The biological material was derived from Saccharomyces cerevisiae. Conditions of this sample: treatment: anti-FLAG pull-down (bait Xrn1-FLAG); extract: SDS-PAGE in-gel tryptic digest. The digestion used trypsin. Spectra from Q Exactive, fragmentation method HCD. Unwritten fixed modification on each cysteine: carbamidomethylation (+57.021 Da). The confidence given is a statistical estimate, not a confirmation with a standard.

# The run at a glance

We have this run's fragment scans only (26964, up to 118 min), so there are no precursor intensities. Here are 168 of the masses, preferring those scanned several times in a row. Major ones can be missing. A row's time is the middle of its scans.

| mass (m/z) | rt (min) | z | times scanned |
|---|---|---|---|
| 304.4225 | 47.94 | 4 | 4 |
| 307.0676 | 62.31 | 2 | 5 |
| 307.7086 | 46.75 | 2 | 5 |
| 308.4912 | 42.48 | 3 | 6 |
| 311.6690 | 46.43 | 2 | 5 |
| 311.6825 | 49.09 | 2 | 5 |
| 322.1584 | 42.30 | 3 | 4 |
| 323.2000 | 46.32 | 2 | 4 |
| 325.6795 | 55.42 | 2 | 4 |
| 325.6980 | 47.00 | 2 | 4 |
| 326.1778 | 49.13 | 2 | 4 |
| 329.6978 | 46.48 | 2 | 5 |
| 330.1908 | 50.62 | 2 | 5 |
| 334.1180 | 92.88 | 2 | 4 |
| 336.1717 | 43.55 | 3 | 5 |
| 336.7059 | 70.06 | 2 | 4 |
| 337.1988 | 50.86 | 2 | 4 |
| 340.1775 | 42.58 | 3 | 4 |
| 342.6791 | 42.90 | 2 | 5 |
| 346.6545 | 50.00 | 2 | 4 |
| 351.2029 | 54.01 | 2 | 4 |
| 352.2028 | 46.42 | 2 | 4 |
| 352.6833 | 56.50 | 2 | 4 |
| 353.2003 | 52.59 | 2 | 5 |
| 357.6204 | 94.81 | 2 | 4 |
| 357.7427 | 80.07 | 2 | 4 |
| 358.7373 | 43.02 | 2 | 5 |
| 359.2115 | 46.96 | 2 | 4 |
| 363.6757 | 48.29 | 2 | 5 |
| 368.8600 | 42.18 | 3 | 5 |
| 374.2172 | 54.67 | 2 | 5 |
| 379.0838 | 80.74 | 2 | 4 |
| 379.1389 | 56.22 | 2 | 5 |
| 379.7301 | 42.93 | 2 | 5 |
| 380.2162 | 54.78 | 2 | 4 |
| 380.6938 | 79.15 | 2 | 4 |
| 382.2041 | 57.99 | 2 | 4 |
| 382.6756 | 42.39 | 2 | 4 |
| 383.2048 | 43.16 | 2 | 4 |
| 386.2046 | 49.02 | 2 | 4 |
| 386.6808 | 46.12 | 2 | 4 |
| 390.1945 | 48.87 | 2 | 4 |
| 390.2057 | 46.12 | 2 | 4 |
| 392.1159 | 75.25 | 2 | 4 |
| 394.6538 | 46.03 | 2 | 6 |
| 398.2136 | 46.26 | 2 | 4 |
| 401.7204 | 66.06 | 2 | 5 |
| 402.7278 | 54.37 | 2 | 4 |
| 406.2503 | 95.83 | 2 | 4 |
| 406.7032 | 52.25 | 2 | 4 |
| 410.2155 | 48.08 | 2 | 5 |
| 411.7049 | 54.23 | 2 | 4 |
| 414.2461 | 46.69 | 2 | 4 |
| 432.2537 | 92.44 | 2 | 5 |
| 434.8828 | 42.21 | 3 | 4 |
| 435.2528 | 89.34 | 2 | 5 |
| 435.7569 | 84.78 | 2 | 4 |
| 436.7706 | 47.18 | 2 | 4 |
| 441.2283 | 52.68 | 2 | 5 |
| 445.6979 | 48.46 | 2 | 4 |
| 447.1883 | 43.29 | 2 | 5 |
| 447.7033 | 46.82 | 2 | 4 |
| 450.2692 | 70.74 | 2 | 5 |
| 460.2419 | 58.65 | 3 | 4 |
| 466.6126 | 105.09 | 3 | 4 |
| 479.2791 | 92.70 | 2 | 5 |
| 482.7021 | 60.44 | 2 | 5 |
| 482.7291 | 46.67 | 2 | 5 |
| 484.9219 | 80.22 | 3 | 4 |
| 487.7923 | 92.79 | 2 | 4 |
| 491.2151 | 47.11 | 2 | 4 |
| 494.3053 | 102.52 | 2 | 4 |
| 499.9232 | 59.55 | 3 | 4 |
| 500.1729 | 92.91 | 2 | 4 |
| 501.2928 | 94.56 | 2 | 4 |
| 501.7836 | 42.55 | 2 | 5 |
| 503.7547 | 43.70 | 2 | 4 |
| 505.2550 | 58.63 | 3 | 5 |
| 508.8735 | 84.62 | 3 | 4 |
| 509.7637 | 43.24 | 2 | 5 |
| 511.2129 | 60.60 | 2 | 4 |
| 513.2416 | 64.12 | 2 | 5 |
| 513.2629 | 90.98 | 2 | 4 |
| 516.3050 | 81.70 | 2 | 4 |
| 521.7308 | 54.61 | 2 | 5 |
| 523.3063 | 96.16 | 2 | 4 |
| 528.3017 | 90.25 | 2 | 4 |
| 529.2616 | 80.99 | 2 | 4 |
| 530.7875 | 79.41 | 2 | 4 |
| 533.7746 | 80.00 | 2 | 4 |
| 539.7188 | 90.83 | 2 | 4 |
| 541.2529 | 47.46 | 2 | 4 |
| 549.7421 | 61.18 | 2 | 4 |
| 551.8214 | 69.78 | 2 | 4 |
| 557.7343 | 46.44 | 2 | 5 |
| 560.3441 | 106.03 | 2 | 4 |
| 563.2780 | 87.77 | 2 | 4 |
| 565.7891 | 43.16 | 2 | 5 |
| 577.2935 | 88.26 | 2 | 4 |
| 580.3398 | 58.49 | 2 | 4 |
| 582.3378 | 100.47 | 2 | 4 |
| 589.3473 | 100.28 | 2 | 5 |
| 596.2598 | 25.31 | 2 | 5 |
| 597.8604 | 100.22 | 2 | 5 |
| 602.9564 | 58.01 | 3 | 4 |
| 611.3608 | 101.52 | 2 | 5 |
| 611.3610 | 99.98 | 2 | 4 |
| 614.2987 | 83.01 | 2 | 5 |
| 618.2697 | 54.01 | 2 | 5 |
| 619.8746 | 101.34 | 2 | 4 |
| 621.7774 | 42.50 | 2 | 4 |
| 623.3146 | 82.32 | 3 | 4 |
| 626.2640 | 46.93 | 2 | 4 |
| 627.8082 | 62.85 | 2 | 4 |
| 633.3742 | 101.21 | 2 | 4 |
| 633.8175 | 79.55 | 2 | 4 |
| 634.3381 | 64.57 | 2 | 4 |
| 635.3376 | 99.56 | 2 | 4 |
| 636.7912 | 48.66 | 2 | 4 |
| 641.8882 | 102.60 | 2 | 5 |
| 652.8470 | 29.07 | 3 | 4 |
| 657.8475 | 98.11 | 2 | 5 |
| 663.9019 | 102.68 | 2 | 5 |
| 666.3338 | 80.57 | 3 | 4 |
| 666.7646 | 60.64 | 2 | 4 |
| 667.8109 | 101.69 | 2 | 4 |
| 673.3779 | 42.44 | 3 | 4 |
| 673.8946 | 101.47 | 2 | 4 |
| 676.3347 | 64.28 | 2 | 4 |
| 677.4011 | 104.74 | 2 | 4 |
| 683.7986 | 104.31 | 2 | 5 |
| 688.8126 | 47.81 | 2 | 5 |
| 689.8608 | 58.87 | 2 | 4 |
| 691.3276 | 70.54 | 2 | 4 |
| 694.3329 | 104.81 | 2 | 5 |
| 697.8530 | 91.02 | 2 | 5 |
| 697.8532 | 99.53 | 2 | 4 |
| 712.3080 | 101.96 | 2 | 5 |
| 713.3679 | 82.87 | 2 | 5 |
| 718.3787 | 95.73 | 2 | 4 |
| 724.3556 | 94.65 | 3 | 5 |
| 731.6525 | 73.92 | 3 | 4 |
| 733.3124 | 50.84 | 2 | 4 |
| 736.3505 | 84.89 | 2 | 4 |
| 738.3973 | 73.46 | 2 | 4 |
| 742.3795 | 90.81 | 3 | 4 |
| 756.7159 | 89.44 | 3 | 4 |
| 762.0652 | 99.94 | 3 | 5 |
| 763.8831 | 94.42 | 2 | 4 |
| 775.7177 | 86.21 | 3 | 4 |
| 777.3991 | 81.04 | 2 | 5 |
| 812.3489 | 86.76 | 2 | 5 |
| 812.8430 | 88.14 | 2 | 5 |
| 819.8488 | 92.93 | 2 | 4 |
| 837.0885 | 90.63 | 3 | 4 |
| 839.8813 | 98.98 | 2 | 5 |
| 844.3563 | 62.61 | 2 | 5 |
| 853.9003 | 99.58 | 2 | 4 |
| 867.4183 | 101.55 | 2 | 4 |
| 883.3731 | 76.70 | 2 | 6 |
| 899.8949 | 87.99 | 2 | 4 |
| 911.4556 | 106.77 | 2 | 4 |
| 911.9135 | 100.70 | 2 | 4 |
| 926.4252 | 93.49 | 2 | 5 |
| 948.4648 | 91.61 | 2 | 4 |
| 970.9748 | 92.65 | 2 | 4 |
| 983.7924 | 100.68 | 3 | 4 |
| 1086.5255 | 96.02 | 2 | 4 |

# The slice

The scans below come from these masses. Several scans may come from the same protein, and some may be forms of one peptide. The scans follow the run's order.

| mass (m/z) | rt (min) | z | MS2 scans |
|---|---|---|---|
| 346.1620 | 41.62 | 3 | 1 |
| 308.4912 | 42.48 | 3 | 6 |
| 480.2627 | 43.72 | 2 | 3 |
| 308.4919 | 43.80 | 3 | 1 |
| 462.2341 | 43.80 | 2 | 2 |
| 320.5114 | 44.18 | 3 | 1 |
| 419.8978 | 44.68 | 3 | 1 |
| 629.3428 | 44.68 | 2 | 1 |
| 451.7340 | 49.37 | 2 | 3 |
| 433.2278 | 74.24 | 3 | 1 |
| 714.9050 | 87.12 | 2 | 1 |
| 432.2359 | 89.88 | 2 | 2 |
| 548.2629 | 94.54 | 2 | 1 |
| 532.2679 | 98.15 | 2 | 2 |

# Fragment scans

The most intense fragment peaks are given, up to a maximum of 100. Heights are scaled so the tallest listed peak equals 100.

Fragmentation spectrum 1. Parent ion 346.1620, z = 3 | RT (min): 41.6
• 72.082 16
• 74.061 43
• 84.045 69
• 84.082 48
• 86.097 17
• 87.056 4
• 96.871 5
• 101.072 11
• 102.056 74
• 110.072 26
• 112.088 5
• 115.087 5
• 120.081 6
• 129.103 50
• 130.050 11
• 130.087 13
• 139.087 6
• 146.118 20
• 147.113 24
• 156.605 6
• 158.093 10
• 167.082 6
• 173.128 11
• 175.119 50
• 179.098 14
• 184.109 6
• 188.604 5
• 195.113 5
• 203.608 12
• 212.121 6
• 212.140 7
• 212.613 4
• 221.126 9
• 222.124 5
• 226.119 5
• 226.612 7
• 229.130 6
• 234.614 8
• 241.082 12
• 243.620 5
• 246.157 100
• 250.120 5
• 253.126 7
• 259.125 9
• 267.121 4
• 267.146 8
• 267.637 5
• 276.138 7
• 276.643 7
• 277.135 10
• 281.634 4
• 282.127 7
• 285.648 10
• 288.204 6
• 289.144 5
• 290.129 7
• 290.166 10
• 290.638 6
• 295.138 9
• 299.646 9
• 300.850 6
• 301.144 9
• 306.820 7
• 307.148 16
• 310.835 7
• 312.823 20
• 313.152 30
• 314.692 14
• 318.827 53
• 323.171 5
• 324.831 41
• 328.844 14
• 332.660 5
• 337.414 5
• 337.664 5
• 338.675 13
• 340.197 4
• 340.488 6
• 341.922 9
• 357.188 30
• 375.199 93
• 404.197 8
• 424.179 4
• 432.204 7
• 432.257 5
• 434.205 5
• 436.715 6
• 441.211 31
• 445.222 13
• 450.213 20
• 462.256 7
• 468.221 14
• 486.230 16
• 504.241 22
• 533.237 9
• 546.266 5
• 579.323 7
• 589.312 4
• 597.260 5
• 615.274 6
ID: M[+15.9949]KQEEEAR
Confidence: 99%
Ions assigned:
Imm-E-H2O 84.05
Imm-K-NH3 84.08
Imm-Q 101.07
Imm-E 102.06
Imm-R-NH3 112.09
y1-NH3+ 158.09
y1+ 175.12
y3-H2O++ 179.10
b2-CH4SO+ 212.14
y2-NH3+ 229.13
y4-H2O++ 243.62
y2+ 246.16
b4++ 267.12
b2+ 276.14
precursor-CH4SO+++ 324.83
b3-CH4SO+ 340.20
precursor-NH3+++ 340.49
y3-H2O+ 357.19
y3+ 375.20
b3+ 404.20
y7++ 445.22
y4-H2O+ 486.23
y4+ 504.24
b4+ 533.24
y5-H2O+ 615.27

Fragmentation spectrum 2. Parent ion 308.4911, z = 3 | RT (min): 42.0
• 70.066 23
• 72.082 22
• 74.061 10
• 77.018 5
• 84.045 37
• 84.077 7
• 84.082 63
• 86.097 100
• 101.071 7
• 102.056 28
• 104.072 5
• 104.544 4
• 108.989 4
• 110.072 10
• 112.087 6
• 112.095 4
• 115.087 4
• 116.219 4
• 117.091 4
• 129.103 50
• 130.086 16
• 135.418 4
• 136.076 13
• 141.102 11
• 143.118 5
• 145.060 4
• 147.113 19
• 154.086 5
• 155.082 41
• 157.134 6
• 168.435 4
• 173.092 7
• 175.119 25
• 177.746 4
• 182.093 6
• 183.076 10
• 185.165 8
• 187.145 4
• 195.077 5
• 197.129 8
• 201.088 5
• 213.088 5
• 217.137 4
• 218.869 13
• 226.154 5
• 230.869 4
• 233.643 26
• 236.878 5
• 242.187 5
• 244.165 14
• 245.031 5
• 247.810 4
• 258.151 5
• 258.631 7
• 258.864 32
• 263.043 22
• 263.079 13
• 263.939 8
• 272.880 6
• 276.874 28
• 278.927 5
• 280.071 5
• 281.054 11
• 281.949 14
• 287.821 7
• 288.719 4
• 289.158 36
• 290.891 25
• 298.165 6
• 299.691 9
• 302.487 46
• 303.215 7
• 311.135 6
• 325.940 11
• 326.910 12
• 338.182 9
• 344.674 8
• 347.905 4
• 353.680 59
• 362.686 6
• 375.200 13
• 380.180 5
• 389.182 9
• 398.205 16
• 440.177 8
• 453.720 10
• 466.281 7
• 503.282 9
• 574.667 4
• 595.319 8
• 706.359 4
ID: QAEEYRK
Confidence: 99%
Ions assigned:
y1++ 74.06
Imm-E-H2O 84.05
Imm-K-NH3 84.08
a1+ 101.07
Imm-E 102.06
Imm-R-NH3 112.09
y1-H2O+ 129.10
y1-NH3+ 130.09
Imm-Y 136.08
y1+ 147.11
b2-H2O+ 182.09
b2-NH3+ 183.08
y3++ 233.64
y4-H2O++ 289.16
y4++ 298.17
precursor-H2O+++ 302.49
y2+ 303.22
b3-H2O+ 311.14
y5-H2O++ 353.68
y5++ 362.69
b6-H2O++ 380.18
b6++ 389.18
y6++ 398.21
b4-H2O+ 440.18
y3+ 466.28
y4+ 595.32
y5-H2O+ 706.36

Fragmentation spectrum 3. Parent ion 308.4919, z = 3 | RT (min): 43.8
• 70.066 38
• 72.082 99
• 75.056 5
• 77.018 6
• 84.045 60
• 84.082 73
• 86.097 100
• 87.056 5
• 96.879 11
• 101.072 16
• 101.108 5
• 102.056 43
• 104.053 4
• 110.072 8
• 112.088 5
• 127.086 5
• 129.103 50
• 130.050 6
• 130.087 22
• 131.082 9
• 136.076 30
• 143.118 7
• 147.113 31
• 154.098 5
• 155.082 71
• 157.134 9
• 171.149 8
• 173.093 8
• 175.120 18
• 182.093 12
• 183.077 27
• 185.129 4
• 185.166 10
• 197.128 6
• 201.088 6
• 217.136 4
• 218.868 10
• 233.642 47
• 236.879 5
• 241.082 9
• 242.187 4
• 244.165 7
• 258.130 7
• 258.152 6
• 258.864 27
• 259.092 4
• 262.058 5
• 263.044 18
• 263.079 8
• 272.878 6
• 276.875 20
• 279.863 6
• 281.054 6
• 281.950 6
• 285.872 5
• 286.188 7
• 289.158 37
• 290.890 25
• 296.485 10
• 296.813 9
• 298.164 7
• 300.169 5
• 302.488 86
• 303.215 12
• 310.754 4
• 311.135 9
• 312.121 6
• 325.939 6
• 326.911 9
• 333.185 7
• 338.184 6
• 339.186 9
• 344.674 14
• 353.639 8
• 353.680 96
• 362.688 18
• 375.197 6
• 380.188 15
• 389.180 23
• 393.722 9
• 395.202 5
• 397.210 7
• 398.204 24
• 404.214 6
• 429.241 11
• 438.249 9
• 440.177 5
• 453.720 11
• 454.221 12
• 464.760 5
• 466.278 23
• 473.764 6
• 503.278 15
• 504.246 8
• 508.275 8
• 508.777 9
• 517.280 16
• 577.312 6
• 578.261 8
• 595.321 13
Same precursor as scan 2, but 2 min later. The peaks in common include scan 2's y1+, y2+, y3+, y3++, y4+, y4++, y5++ and y6++.
ID: QAEEYRK
Confidence: 99%
Ions assigned:
Imm-E-H2O 84.05
Imm-K-NH3 84.08
a1+ 101.07
Imm-K 101.11
Imm-E 102.06
Imm-R-NH3 112.09
y1-H2O+ 129.10
y1-NH3+ 130.09
Imm-Y 136.08
y1+ 147.11
b2-H2O+ 182.09
b2-NH3+ 183.08
y3++ 233.64
y2-NH3+ 286.19
y4-H2O++ 289.16
y4++ 298.16
precursor-H2O+++ 302.49
y2+ 303.22
b3-H2O+ 311.14
b3-NH3+ 312.12
y5-H2O++ 353.68
y5++ 362.69
b6++ 389.18
y6++ 398.20
b4-H2O+ 440.18
y3+ 466.28
y4-H2O+ 577.31
int EEYR 578.26
y4+ 595.32

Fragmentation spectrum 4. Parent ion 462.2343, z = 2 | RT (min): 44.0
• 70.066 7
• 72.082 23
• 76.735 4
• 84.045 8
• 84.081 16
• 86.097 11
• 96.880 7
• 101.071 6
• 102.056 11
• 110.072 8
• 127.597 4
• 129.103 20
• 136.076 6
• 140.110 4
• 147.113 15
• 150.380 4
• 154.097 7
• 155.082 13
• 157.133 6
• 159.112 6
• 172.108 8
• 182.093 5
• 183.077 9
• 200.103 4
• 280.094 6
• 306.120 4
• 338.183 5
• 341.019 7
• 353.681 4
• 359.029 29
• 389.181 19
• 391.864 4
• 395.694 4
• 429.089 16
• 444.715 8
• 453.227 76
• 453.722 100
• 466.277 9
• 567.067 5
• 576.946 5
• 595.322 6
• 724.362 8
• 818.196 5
The same neutral mass as scan 3, at another charge and at about the same time. Recurring here: that scan's b6++, y1+, y3+ and y4+.
ID: QAEEYRK
Confidence: 90%
Ions assigned:
Imm-E-H2O 84.05
Imm-K-NH3 84.08
a1+ 101.07
Imm-E 102.06
y1-H2O+ 129.10
Imm-Y 136.08
y1+ 147.11
a2+ 172.11
b2-H2O+ 182.09
b2-NH3+ 183.08
b2+ 200.10
y5-H2O++ 353.68
b6++ 389.18
precursor-H2O++ 453.23
precursor-NH3++ 453.72
y3+ 466.28
y4+ 595.32
y5+ 724.36

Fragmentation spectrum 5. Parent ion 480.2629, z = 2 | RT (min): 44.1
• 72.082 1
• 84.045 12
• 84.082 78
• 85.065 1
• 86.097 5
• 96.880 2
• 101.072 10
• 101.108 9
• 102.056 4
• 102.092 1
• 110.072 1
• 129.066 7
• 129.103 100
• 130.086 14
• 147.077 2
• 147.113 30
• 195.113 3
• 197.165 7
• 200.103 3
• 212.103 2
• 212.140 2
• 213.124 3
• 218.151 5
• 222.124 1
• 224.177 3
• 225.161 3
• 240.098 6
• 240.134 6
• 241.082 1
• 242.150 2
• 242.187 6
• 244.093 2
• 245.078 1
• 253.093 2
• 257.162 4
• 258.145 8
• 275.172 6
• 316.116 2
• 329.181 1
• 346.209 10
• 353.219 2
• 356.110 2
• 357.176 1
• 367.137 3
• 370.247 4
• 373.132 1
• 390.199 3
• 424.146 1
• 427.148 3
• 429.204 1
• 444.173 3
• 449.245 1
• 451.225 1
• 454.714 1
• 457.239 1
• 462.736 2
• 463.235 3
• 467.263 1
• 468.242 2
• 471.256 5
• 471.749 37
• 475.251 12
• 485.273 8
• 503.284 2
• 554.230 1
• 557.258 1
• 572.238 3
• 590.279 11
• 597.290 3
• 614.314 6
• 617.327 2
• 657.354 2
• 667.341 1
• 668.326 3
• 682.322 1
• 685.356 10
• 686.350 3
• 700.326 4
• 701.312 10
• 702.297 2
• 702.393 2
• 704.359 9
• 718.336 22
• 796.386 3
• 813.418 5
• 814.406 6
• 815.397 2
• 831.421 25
ID: KLQDEAQK
Confidence: 99%
Ions assigned:
Imm-E-H2O 84.05
Imm-K-NH3 84.08
Imm-L/I 86.10
Imm-Q 101.07
a1+ 101.11
Imm-E 102.06
y1-H2O+ 129.10
y1-NH3+ 130.09
y1+ 147.11
int AQ 200.10
b2-H2O+ 224.18
b2-NH3+ 225.16
int LQ 242.15
b2+ 242.19
int QD 244.09
int DE 245.08
y2-H2O+ 257.16
y2-NH3+ 258.15
y2+ 275.17
int DEA 316.12
y3-NH3+ 329.18
y3+ 346.21
b3-NH3+ 353.22
int LQD 357.18
b3+ 370.25
int QDEA 444.17
y4-H2O+ 457.24
b4-H2O+ 467.26
b4-NH3+ 468.24
precursor-H2O++ 471.26
precursor-NH3++ 471.75
y4+ 475.25
b4+ 485.27
y5+ 590.28
b5-NH3+ 597.29
b5+ 614.31
a6+ 657.35
b6-H2O+ 667.34
b6-NH3+ 668.33
b6+ 685.36
y6-H2O+ 700.33
y6-NH3+ 701.31
y6+ 718.34
b7-NH3+ 796.39
b7+ 813.42
y7+ 831.42
Probably mixed in: EQSNLNEK/2 at m/z 481.24, with y3+ 390.20, y4+ 503.28, y5+ 617.33, y6+ 704.36

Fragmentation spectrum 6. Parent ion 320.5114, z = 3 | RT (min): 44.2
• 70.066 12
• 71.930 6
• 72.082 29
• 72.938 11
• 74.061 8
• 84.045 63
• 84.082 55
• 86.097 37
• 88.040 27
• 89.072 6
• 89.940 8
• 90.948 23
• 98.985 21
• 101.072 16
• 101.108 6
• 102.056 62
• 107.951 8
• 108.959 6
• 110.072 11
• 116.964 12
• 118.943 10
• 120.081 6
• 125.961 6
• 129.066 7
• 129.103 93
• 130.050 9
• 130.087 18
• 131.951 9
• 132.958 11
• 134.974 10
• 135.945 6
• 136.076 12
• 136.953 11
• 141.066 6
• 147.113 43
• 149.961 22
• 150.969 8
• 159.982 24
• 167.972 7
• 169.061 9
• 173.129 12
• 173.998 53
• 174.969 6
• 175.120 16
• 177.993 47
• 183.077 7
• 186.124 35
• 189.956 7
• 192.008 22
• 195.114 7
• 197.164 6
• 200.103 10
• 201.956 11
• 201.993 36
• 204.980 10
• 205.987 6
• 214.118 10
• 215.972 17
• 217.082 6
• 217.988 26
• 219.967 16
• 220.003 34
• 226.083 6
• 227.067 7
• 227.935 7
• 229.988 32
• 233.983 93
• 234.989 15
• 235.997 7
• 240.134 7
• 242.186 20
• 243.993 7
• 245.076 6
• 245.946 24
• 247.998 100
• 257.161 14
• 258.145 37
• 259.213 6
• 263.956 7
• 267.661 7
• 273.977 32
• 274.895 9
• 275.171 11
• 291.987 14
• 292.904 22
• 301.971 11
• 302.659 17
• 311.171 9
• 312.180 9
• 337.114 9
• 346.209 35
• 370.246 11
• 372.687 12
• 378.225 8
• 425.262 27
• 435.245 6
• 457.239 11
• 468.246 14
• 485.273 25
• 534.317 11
The same neutral mass as scan 5, in a different charge state and at about the same time. The peaks in common include scan 5's b2+, b3+, b4+, y1+, y2+ and y3+.
ID: KLQDEAQK
Confidence: 90%
Ions assigned:
y1++ 74.06
Imm-E-H2O 84.05
Imm-K-NH3 84.08
Imm-L/I 86.10
Imm-D 88.04
Imm-Q 101.07
a1+ 101.11
Imm-E 102.06
y1-H2O+ 129.10
y1-NH3+ 130.09
y1+ 147.11
b2+ 242.19
y2-H2O+ 257.16
y2-NH3+ 258.15
y2+ 275.17
y3+ 346.21
b3+ 370.25
y4-H2O+ 457.24
b4-NH3+ 468.25
b4+ 485.27

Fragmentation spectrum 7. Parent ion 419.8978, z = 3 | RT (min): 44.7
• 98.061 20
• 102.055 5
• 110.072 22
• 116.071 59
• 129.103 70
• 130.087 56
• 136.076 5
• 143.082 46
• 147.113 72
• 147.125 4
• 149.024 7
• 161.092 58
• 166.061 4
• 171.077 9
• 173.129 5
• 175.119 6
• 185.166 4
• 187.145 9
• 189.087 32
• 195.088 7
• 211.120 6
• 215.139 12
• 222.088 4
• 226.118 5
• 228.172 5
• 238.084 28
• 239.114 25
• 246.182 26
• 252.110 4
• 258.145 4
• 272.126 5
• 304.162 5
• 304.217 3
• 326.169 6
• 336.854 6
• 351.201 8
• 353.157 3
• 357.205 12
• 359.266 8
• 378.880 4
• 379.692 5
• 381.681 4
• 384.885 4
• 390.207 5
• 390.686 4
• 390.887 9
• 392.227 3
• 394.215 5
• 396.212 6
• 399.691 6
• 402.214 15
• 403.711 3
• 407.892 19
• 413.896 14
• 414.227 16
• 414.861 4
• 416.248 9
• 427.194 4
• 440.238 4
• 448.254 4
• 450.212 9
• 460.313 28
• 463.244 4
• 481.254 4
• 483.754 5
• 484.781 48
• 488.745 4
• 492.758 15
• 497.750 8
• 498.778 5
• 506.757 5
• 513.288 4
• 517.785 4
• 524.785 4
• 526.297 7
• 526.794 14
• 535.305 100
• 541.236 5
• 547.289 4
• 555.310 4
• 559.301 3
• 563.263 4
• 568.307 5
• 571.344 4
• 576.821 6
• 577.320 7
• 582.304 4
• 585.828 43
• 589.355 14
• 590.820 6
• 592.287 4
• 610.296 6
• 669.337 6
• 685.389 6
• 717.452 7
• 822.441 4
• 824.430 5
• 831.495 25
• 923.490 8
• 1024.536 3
ID: STTHNKETLVK
Confidence: 99%
Ions assigned:
Imm-E 102.06
Imm-H 110.07
y1-H2O+ 129.10
y1-NH3+ 130.09
y1+ 147.11
a2+ 161.09
b2-H2O+ 171.08
int TL-CO 187.15
b2+ 189.09
int TH-CO 211.12
int TL 215.14
y2-H2O+ 228.17
int TH 239.11
y2+ 246.18
int HN 252.11
int KE 258.15
b3-H2O+ 272.13
b6-H2O++ 326.17
int THN 353.16
y9+++ 357.21
y3+ 359.27
b7-H2O++ 390.69
y10+++ 390.89
b7++ 399.69
precursor-H2O+++ 413.90
precursor-NH3+++ 414.23
y7++ 416.25
b4+ 427.19
b8++ 450.21
y4+ 460.31
int THNK 481.25
y8++ 484.78
b9-H2O++ 497.75
b9++ 506.76
y9-H2O++ 526.30
y9-NH3++ 526.79
y9++ 535.31
b5+ 541.24
b10-H2O++ 547.29
y5-H2O+ 571.34
y10-H2O++ 576.82
y10-NH3++ 577.32
y10++ 585.83
y5+ 589.36
b6+ 669.34
y6+ 717.45
y7+ 831.50

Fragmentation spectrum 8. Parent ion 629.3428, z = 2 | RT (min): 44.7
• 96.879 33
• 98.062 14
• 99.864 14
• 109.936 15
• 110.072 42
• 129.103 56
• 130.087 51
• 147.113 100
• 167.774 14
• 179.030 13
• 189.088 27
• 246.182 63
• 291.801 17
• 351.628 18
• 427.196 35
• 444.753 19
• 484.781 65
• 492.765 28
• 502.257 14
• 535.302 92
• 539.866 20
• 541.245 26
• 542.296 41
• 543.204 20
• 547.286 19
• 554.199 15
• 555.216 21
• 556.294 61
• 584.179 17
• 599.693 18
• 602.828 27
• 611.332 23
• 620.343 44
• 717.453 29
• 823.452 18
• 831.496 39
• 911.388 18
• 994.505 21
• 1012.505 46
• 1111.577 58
Same neutral mass as scan 7, at another charge and at about the same time. The peaks in common include that scan's b4+, b5+, y1+, y2+, y6+, y7+, y8++ and y9++.
ID: STTHNKETLVK
Confidence: 99%
Ions assigned:
Imm-H 110.07
y1-H2O+ 129.10
y1-NH3+ 130.09
y1+ 147.11
b2+ 189.09
y2+ 246.18
b4+ 427.20
y8++ 484.78
y9++ 535.30
b5+ 541.25
b10-H2O++ 547.29
b10++ 556.29
precursor-H2O++ 620.34
y6+ 717.45
y7+ 831.50
b9-H2O+ 994.51
b9+ 1012.51
b10+ 1111.58

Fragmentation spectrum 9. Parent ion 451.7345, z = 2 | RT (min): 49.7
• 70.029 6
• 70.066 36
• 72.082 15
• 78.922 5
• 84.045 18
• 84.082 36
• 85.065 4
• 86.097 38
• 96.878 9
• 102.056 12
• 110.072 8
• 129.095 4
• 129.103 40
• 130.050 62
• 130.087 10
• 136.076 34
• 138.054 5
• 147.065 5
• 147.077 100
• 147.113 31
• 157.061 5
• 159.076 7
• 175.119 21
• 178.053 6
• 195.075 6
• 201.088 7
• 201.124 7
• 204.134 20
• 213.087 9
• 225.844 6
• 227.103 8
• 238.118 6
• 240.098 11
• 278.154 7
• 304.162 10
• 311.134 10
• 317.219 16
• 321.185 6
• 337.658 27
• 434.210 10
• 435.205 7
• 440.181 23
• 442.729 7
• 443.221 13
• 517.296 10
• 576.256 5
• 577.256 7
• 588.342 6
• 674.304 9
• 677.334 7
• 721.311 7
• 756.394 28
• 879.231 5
ID: no reliable match

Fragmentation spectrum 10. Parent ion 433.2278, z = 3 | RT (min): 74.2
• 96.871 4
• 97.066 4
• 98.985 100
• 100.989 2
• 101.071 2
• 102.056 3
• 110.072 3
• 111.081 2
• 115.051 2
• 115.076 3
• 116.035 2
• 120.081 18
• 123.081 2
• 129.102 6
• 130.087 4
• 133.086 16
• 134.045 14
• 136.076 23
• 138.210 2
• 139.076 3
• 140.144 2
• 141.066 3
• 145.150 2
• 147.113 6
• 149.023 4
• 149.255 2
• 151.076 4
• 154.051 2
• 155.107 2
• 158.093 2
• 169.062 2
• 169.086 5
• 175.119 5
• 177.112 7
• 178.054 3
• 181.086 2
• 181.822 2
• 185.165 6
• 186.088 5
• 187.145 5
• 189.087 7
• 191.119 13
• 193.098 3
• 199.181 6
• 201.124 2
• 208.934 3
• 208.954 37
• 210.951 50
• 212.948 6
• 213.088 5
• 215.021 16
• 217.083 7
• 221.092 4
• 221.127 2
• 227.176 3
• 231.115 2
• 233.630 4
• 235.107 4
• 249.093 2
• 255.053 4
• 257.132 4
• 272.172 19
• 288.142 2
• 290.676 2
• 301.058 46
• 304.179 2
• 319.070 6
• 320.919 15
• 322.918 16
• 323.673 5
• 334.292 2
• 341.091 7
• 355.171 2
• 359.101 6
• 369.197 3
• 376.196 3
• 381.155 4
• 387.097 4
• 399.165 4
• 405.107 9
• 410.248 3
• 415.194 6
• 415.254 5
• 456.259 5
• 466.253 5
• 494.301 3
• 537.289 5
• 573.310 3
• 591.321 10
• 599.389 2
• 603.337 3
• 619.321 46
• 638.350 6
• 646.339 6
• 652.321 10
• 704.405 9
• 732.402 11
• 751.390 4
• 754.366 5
ID: ANFTIVDAPGHR
Confidence: 90%
Ions assigned:
Imm-H 110.07
Imm-F 120.08
a2+ 158.09
b2-NH3+ 169.06
y1+ 175.12
b2+ 186.09
y4++ 233.63
y3+ 369.20
y7++ 376.20
y4+ 466.25
y5+ 537.29
y6+ 652.32
y7+ 751.39

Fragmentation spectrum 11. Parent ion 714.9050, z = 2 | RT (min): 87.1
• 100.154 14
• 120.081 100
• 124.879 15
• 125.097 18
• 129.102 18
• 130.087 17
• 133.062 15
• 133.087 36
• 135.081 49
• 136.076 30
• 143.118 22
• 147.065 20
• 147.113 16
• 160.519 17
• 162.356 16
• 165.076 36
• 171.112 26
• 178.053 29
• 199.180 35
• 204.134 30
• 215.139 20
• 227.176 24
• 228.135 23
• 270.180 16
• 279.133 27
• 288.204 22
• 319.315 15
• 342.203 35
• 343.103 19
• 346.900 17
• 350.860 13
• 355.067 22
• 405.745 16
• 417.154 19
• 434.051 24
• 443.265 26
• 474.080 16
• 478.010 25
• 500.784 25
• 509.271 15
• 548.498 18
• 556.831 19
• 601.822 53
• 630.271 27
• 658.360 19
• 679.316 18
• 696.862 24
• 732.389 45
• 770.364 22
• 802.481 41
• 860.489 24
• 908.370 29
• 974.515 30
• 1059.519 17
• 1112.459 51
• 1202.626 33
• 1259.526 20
ID: LLDLNKSDLEIR
Confidence: 99%
Ions assigned:
a2+ 199.18
b2+ 227.18
y2+ 288.20
b3+ 342.20
int LNKS 443.27
y10++ 601.82
y11++ 658.36
y6+ 732.39
y7+ 860.49
y8+ 974.52
y10+ 1202.63

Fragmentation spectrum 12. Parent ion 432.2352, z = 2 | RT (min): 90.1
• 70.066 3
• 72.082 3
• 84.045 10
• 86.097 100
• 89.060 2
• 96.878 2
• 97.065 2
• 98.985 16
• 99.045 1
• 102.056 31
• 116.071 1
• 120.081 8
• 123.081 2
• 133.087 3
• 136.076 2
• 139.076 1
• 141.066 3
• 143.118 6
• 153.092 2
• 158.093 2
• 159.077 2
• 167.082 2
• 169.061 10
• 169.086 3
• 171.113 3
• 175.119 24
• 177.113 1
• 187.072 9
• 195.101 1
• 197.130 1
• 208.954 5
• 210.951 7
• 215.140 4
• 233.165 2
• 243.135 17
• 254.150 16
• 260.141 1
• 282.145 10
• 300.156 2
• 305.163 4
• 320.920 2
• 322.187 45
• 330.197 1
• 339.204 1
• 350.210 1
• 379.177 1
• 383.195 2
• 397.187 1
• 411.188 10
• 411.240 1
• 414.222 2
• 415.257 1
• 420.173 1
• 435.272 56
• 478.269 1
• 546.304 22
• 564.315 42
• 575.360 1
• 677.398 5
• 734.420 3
ID: EGLELFR
Confidence: 99%
Ions assigned:
Imm-E-H2O 84.05
Imm-L/I 86.10
a1+ 102.06
Imm-F 120.08
int GL-CO 143.12
y1-NH3+ 158.09
a2+ 159.08
b2-H2O+ 169.06
int GL 171.11
y1+ 175.12
b2+ 187.07
int LE-CO 215.14
int LE 243.14
b3-H2O+ 282.15
b3+ 300.16
y2-NH3+ 305.16
y2+ 322.19
y5-H2O++ 330.20
y5++ 339.20
b4-H2O+ 411.19
y3+ 435.27
y4-H2O+ 546.30
y4+ 564.32
y5+ 677.40
y6+ 734.42

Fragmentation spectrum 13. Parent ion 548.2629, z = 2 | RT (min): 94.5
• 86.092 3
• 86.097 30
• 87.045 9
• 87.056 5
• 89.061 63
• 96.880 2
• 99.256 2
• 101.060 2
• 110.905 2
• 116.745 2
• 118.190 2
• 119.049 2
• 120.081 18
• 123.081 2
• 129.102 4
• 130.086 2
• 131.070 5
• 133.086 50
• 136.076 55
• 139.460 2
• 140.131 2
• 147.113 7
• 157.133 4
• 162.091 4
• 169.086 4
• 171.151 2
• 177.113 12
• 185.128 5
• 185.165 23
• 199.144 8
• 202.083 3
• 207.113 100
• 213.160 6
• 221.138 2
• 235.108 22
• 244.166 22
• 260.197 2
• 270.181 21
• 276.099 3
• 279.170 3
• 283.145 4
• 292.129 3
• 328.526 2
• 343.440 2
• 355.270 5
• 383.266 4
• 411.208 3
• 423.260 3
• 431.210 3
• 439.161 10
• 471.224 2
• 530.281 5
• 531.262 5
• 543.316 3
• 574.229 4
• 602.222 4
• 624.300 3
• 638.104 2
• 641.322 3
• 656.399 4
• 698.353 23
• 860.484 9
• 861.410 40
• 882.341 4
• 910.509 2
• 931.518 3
ID: SFYGW[+31.9898]YLK
Confidence: 90%
Ions assigned:
Imm-L/I 86.10
Imm-F 120.08
y1-H2O+ 129.10
y1-NH3+ 130.09
Imm-Y 136.08
y1+ 147.11
a2+ 207.11
b2+ 235.11
y2+ 260.20
int GW[+31.9898] 276.10
y3+ 423.26
y6++ 431.21
int YGW[+31.9898] 439.16
int YGW[+31.9898]Y 602.22
y4-NH3+ 624.30
y4+ 641.32
y5+ 698.35
y6+ 861.41

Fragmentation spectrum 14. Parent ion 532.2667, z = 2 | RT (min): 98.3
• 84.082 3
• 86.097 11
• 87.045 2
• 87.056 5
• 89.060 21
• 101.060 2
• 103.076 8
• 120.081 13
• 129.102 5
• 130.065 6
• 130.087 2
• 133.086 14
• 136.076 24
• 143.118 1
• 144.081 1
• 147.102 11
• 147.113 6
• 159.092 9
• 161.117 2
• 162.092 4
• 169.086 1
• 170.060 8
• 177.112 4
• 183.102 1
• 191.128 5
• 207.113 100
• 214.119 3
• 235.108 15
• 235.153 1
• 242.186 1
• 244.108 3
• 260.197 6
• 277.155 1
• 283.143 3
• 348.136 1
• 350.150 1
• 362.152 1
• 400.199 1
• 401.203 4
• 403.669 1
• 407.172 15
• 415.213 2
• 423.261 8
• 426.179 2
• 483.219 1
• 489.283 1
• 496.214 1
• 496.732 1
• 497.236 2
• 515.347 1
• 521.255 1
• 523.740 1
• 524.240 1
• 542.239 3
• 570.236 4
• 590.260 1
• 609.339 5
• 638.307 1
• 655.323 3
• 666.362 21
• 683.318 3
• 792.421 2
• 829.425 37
Compared with scan 13, the neutral mass is about 31.99 Da lighter. Shared peaks include that scan's b2+, y1+, y2+ and y3+. Shifted by that mass, divided by the ion's charge: that scan's y4+ to 609.34, y5+ to 666.36, y6+ to 829.43, y6++ to 415.21.
ID: SFYGWYLK
Confidence: 99%
Ions assigned:
Imm-K-NH3 84.08
Imm-L/I 86.10
Imm-F 120.08
y1-H2O+ 129.10
y1-NH3+ 130.09
Imm-Y 136.08
y1+ 147.11
Imm-W 159.09
a2+ 207.11
b2+ 235.11
y2-H2O+ 242.19
int GW 244.11
y2+ 260.20
int YL 277.16
int WY 350.15
int YGW 407.17
y6++ 415.21
y3+ 423.26
int YGWY 570.24
y4+ 609.34
y5+ 666.36
y6+ 829.43

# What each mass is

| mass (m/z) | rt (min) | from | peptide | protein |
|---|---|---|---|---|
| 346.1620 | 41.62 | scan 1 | M[+15.9949]KQEEEAR | CTR9 |
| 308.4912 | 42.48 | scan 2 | QAEEYRK | CTR9 |
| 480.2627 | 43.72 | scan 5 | KLQDEAQK | CTR9 |
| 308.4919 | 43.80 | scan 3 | QAEEYRK | CTR9 |
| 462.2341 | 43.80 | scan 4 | QAEEYRK | CTR9 |
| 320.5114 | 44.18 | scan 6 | KLQDEAQK | CTR9 |
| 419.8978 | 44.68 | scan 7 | STTHNKETLVK | CTR9 |
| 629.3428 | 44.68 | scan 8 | STTHNKETLVK | CTR9 |
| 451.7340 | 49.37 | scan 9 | unknown | - |
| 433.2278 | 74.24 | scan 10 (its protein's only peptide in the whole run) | ANFTIVDAPGHR | HBS1 (rests on one peptide) |
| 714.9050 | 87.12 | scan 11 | LLDLNKSDLEIR | CTR9 |
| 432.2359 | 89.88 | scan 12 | EGLELFR | CTR9 |
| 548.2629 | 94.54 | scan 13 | SFYGW[+31.9898]YLK | CTR9 |
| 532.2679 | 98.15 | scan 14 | SFYGWYLK | CTR9 |

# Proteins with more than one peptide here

- Scans 1, 2, 3, 4, 5, 6, 7, 8, 11, 12, 13 and 14: 7 peptides of RNA polymerase-associated protein CTR9 (CTR9, P89105). These scans cover residues 601-620, 631-641, 855-861, 928-935 and 942-955 of its 1077 residues.